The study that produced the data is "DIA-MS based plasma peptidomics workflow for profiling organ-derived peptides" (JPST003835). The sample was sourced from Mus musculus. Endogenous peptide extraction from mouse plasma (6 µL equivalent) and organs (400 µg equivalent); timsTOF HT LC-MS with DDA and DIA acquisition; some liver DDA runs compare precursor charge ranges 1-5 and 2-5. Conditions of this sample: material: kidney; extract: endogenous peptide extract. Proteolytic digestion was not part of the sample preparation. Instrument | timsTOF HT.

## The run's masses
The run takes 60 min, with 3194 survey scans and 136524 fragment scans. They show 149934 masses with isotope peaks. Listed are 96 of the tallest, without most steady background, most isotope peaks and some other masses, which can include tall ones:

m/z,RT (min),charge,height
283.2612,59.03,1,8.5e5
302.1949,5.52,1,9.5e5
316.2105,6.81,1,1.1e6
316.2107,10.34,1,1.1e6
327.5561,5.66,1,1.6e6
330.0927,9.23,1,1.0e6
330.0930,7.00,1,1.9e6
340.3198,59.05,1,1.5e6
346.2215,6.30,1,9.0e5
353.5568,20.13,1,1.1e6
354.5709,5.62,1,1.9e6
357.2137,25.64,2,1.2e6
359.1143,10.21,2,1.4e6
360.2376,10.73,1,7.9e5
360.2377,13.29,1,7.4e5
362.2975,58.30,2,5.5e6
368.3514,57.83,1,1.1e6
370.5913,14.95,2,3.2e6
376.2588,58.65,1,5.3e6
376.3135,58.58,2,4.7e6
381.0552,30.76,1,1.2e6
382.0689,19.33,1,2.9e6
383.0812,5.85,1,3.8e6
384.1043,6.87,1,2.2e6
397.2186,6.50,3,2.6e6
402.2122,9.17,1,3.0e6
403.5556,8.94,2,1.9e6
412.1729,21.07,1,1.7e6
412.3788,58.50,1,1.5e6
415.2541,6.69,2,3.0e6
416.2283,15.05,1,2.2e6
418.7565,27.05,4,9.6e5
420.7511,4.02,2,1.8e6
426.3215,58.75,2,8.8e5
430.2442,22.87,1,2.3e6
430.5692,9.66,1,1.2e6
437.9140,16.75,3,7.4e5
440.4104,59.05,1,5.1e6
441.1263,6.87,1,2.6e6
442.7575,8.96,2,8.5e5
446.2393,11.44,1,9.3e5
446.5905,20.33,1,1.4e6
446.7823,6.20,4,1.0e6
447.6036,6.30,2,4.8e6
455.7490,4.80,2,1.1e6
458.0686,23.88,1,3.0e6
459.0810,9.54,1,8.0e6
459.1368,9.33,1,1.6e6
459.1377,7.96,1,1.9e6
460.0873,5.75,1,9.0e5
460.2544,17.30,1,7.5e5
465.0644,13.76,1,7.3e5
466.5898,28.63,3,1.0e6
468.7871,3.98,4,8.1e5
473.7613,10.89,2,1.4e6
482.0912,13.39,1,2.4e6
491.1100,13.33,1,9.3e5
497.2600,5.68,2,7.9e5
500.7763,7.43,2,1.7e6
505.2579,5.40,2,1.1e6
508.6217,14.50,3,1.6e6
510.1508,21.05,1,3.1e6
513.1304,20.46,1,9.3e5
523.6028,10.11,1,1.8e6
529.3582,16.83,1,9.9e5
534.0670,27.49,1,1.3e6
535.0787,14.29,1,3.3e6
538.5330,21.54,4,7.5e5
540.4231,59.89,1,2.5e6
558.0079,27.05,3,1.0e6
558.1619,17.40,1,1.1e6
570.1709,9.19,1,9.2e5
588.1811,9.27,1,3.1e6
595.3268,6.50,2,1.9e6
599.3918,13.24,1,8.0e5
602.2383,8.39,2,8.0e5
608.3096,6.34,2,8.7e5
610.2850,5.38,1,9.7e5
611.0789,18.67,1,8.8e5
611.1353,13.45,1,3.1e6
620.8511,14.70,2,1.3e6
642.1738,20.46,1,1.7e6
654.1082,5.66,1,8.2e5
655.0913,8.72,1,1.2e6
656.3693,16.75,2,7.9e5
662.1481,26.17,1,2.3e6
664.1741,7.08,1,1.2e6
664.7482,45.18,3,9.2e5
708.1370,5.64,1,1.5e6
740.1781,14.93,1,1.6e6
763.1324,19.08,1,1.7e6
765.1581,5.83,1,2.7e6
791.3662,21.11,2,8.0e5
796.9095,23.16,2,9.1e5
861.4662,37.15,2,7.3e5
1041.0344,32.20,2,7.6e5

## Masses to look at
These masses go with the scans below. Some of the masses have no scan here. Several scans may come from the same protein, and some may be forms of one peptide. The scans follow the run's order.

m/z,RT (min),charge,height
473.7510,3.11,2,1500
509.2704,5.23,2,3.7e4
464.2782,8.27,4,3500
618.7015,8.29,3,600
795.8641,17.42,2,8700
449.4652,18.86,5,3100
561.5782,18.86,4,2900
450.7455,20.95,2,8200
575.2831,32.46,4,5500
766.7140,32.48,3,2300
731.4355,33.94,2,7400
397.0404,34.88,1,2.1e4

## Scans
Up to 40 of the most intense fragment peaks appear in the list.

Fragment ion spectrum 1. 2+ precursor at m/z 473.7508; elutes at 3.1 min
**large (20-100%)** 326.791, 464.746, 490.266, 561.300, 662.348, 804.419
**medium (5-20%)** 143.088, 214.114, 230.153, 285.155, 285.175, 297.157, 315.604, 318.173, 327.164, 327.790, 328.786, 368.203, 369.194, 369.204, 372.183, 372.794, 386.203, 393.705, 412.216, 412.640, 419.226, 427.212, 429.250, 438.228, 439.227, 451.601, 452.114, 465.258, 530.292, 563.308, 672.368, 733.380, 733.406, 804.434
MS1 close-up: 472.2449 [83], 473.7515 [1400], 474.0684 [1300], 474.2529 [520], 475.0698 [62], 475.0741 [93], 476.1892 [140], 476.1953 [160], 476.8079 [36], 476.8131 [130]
Call: AAAATAATKGN (99%)
Assignments: 285.155 (b4+); 318.173 (y3+); 386.203 (b5+); 393.705 (y9-H2O++); 419.226 (y4+); 438.228 (y10++); 439.227 (b6-H2O+); 464.746 (precursor-H2O++); 490.266 (y5+); 561.300 (y6+); 662.348 (y7+); 733.380 (y8+); 804.419 (y9+)

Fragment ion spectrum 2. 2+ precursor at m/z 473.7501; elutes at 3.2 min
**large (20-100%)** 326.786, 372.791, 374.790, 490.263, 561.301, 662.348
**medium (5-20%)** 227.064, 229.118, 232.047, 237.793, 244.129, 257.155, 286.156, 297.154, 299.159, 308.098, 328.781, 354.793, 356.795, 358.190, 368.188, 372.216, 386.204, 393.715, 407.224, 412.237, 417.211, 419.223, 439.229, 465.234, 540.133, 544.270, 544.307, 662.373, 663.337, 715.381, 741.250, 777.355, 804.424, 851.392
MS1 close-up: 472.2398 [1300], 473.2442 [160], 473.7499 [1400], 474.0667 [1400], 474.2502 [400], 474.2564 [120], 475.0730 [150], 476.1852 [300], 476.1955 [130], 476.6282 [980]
Same precursor as scan 1 and at about the same time. The peaks in common include scan 1's b5+, y4+, y5+, y6+, y7+ and y9+.
Call: AAAATAATKGN (99%)
Assignments: 244.129 (int(AAT)); 358.190 (y8-H2O++); 368.188 (b5-H2O+); 386.204 (b5+); 393.715 (y9-H2O++); 419.223 (y4+); 439.229 (b6-H2O+); 465.234 (precursor-NH3++); 490.263 (y5+); 544.270 (y6-NH3+); 561.301 (y6+); 662.348 (y7+); 715.381 (y8-H2O+); 804.424 (y9+)

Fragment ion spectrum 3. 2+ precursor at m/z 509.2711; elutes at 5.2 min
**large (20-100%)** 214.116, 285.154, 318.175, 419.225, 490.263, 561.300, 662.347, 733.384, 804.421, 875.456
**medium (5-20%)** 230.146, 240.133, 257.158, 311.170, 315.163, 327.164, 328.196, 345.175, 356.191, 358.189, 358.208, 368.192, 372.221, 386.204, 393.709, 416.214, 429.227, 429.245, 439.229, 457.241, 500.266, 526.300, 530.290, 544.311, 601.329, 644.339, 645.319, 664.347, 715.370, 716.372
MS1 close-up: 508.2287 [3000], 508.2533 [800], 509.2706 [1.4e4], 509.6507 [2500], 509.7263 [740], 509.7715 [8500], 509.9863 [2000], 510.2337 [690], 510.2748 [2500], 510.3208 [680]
Compared with scan 1, the neutral mass is about 71.04 Da heavier. Recurring here: that scan's b4+, y3+, y4+, y5+, y6+, y7+, y8+ and y9+. Moved by the same mass: scan 1's b5+ to 457.241 (b6+ here).
Call: AAAAATAATKGN (99%)
Assignments: 214.116 (b3+); 285.154 (b4+); 318.175 (y3+); 328.196 (a5+); 345.175 (int(TAAT)); 356.191 (b5+); 358.189 (y8-H2O++); 358.208 (int(ATKG)); 393.709 (y9-H2O++); 419.225 (y4+); 429.227 (y10-H2O++); 429.245 (a6+); 439.229 (b6-H2O+); 457.241 (b6+); 490.263 (y5+); 500.266 (precursor-H2O++); 561.300 (y6+); 644.339 (y7-H2O+); 645.319 (y7-NH3+); 662.347 (y7+); 715.370 (y8-H2O+); 733.384 (y8+); 804.421 (y9+); 875.456 (y10+)

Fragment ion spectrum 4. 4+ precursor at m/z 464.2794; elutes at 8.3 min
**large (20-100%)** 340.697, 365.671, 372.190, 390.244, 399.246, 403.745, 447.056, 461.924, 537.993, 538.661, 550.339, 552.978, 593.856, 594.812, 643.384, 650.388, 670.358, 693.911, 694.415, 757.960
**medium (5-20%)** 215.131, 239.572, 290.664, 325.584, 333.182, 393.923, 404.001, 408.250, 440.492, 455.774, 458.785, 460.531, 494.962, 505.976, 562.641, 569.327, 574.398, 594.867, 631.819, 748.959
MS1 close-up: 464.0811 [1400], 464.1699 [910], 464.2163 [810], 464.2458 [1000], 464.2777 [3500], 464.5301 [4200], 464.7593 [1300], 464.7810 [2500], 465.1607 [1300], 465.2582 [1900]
Call: ELPKTVSGKVKRNELR (90%)
Assignments: 399.246 (y6-H2O++); 403.745 (y14++++); 408.250 (y6++); 537.993 (y14+++); 550.339 (y9++); 569.327 (b5+); 593.856 (y10++); 643.384 (y11++); 650.388 (b6-H2O+); 670.358 (y5-NH3+); 693.911 (y12++); 694.415 (y12++ 13C); 748.959 (y13-H2O++); 757.960 (y13++)

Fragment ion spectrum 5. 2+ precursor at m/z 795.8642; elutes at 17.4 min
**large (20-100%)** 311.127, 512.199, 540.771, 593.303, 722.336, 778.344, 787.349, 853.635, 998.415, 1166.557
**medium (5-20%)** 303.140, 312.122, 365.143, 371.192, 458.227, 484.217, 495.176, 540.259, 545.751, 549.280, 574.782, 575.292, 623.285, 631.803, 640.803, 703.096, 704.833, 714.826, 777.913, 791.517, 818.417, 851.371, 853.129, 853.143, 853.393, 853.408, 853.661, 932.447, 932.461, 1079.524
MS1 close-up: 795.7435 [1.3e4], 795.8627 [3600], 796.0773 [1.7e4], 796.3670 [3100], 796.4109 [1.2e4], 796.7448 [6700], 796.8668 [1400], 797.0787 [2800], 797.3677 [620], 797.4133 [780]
Call: YRTATPQNFSNYE (99%)
Assignments: 303.140 (b2-NH3+); 311.127 (y2+); 365.143 (int(SNY)); 371.192 (int(TATP)); 458.227 (b8-NH3++); 495.176 (y4-NH3+); 512.199 (y4+); 540.259 (b9++); 574.782 (b10-H2O++); 575.292 (b5-H2O+); 593.303 (b5+); 631.803 (b11-H2O++); 640.803 (b11++); 722.336 (b12++); 787.349 (precursor-NH3++); 818.417 (b7+); 932.461 (b8+); 998.415 (y8+); 1079.524 (b9+); 1166.557 (b10+)

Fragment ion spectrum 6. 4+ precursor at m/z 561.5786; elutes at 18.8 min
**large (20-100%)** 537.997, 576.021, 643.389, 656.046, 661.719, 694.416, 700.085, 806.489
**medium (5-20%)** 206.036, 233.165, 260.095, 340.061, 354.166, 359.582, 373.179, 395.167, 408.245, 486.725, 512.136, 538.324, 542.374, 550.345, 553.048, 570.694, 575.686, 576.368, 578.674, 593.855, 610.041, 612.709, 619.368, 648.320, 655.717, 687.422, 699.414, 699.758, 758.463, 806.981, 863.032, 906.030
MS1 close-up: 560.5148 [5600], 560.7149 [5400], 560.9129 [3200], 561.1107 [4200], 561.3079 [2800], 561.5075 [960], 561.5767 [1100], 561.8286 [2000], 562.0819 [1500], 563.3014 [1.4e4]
Against scan 4, this peptide measures about 389.20 Da heavier. Recurring here: scan 4's y6++, y9++, y10++, y11++ and y14+++.
Call: FIEELPKTVSGKVKRNELR (90%)
Assignments: 233.165 (a2+); 408.245 (y6++); 537.997 (y14+++); 550.345 (y9++); 575.686 (y15+++); 576.021 (y15+++ 13C); 593.855 (y10++); 643.389 (y11++); 661.719 (y17+++); 699.414 (y18+++); 806.489 (y14++); 863.032 (y15++)

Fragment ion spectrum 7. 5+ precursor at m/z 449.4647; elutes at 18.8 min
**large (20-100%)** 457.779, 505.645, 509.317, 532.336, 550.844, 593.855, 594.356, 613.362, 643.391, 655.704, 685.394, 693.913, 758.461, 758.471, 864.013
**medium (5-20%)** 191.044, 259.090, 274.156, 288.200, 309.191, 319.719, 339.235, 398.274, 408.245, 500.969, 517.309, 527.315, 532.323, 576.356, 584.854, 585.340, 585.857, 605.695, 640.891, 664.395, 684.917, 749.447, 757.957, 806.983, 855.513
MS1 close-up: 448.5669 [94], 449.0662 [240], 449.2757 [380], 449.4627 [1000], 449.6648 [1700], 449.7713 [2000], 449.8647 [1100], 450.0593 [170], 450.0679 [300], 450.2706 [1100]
Same neutral mass as scan 6, at another charge and at about the same time. Recurring here: that scan's y6++, y10++ and y11++.
Call: FIEELPKTVSGKVKRNELR (90%)
Assignments: 288.200 (y2+); 408.245 (y6++); 457.779 (y7++); 505.645 (y13+++); 584.854 (y10-H2O++); 585.340 (y10-NH3++); 593.855 (y10++); 643.391 (y11++); 684.917 (y12-H2O++); 685.394 (y12-NH3++); 693.913 (y12++); 749.447 (y13-NH3++); 757.957 (y13++); 758.461 (y13++ 13C)

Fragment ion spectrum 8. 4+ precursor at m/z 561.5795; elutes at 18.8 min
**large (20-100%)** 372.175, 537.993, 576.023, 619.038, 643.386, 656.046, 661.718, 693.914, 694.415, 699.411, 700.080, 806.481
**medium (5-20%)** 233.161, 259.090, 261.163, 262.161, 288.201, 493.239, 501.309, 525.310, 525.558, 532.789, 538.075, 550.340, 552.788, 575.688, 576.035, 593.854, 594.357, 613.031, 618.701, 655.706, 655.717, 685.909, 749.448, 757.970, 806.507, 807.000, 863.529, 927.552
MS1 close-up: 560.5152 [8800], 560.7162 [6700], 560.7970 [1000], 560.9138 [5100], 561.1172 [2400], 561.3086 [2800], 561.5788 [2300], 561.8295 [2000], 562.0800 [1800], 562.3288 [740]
Same neutral mass as scan 7, at another charge and at about the same time. Recurring here: scan 7's y2+, y10++, y11++, y12++ and y13++.
Call: FIEELPKTVSGKVKRNELR (99%)
Assignments: 233.161 (a2+); 259.090 (int(EE)); 261.163 (b2+); 288.201 (y2+); 372.175 (int(IEE)); 537.993 (y14+++); 550.340 (y9++); 575.688 (y15+++); 593.854 (y10++); 594.357 (y10++ 13C); 618.701 (y16+++); 643.386 (y11++); 661.718 (y17+++); 693.914 (y12++); 694.415 (y12++ 13C); 699.411 (y18+++); 749.448 (y13-NH3++); 757.970 (y13++); 806.481 (y14++); 927.552 (y16++)

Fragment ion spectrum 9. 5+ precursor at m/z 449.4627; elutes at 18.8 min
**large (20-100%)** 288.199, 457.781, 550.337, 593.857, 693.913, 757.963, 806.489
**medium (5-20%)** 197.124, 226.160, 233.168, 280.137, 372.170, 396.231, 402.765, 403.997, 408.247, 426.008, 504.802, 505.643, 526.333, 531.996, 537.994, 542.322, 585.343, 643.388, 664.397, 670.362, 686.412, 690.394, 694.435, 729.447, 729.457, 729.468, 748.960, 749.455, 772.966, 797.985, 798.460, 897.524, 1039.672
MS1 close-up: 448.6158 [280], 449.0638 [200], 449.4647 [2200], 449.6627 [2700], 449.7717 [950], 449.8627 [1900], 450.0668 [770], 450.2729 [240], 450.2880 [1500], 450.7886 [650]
The same neutral mass as scan 6, at another charge and at about the same time. The peaks in common include scan 6's y6++, y9++, y10++, y11++, y14++ and y14+++.
Call: FIEELPKTVSGKVKRNELR (99%)
Assignments: 233.168 (a2+); 288.199 (y2+); 408.247 (y6++); 457.781 (y7++); 505.643 (y13+++); 537.994 (y14+++); 550.337 (y9++); 585.343 (y10-NH3++); 593.857 (y10++); 643.388 (y11++); 670.362 (y5-NH3+); 690.394 (b18+++); 693.913 (y12++); 748.960 (y13-H2O++); 749.455 (y13-NH3++); 757.963 (y13++); 797.985 (y14-NH3++); 798.460 (y6-NH3+); 806.489 (y14++); 897.524 (y7-NH3+)

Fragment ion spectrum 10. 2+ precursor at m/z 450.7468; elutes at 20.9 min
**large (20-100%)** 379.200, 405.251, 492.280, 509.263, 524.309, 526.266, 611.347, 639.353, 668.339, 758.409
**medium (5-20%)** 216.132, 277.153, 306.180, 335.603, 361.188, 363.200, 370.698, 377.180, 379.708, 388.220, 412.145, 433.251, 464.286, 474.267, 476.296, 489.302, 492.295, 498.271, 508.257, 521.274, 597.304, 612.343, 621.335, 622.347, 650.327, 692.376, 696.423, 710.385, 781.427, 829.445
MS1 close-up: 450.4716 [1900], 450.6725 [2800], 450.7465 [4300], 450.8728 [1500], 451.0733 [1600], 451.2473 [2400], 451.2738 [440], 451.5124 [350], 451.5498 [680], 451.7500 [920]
Call: AAFSKYLT (99%)
Assignments: 306.180 (y5++); 361.188 (int(SKY-H2O)); 363.200 (int(FSK)); 370.698 (y6-H2O++); 377.180 (b4+); 379.200 (int(SKY)); 379.708 (y6++); 405.251 (int(KYL)); 492.280 (int(SKYL)); 524.309 (y4+); 526.266 (int(FSKY)); 611.347 (y5+); 650.327 (b6-H2O+); 668.339 (b6+); 758.409 (y6+); 781.427 (b7+); 829.445 (y7+)

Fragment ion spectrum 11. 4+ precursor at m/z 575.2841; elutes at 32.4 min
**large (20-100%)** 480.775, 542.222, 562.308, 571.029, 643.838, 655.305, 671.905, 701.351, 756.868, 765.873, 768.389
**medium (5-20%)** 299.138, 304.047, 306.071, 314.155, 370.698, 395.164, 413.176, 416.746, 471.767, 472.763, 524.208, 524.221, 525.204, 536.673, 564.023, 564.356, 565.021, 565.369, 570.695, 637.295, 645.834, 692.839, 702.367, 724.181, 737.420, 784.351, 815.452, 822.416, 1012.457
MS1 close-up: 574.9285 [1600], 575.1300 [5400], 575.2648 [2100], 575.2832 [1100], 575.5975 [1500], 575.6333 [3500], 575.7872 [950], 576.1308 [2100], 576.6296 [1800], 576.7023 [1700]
Call: STHSELLEDYYQSGRMLLR (99%)
Assignments: 395.164 (b4-H2O+); 413.176 (b4+); 416.746 (y7++); 471.767 (y8-H2O++); 480.775 (y8++); 524.208 (b5-H2O+); 542.222 (b5+); 562.308 (y9++); 571.029 (precursor-NH3++++); 637.295 (b6-H2O+); 643.838 (y10++); 655.305 (b6+); 692.839 (y11-NH3++); 701.351 (y11++); 756.868 (y12-H2O++); 765.873 (y12++); 768.389 (b7+); 815.452 (y7-NH3+); 822.416 (y13++); 1012.457 (b9+)

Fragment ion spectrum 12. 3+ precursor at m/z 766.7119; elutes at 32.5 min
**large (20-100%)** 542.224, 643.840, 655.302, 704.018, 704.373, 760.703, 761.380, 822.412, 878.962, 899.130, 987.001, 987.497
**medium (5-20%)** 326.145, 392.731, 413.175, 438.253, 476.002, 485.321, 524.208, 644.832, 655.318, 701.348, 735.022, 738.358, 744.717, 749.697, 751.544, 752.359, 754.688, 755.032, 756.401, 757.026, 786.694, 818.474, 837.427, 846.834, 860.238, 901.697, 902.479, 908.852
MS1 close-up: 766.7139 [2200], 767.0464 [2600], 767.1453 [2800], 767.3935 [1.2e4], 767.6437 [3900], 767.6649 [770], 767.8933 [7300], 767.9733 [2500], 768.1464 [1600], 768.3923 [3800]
The same neutral mass as scan 11, in a different charge state and at about the same time. The peaks in common include that scan's b4+, b5+, b6+, y10++, y11++ and y13++.
Call: STHSELLEDYYQSGRMLLR (90%)
Assignments: 326.145 (b3+); 413.175 (b4+); 524.208 (b5-H2O+); 542.224 (b5+); 643.840 (y10++); 655.302 (b6+); 701.348 (y11++); 704.018 (y17+++); 760.703 (precursor-H2O+++); 822.412 (y13++); 878.962 (y14++); 987.001 (y16++); 987.497 (y16++ 13C)

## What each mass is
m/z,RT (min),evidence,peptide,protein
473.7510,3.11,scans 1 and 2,AAAATAATKGN,Hacd2
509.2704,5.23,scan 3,AAAAATAATKGN,Hacd2
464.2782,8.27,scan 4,ELPKTVSGKVKRNELR,Acsm3
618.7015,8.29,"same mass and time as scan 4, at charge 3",ELPKTVSGKVKRNELR,Acsm3
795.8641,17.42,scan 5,YRTATPQNFSNYE,Acsm3
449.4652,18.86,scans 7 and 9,FIEELPKTVSGKVKRNELR,Acsm3
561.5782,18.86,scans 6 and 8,FIEELPKTVSGKVKRNELR,Acsm3
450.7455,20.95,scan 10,AAFSKYLT,Abcd3
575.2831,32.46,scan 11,STHSELLEDYYQSGRMLLR,Abcd3
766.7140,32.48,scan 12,STHSELLEDYYQSGRMLLR,Abcd3
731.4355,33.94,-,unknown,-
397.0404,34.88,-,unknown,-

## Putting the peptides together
- Scans 1, 2 and 3: 2 peptides of Very-long-chain (3R)-3-hydroxyacyl-CoA dehydratase 2 (Hacd2, Q9D3B1). These scans cover residues 2-13 of its 254 residues.
- Scans 4, 5, 6, 7, 8 and 9: 3 peptides of Acyl-coenzyme A synthetase ACSM3, mitochondrial (Acsm3, Q3UNX5). These scans cover residues 26-38 and 555-573 of its 580 residues.
- Scans 10, 11 and 12: 2 peptides of ATP-binding cassette sub-family D member 3 (Abcd3, P55096). These scans cover residues 2-9 and 348-366 of its 659 residues.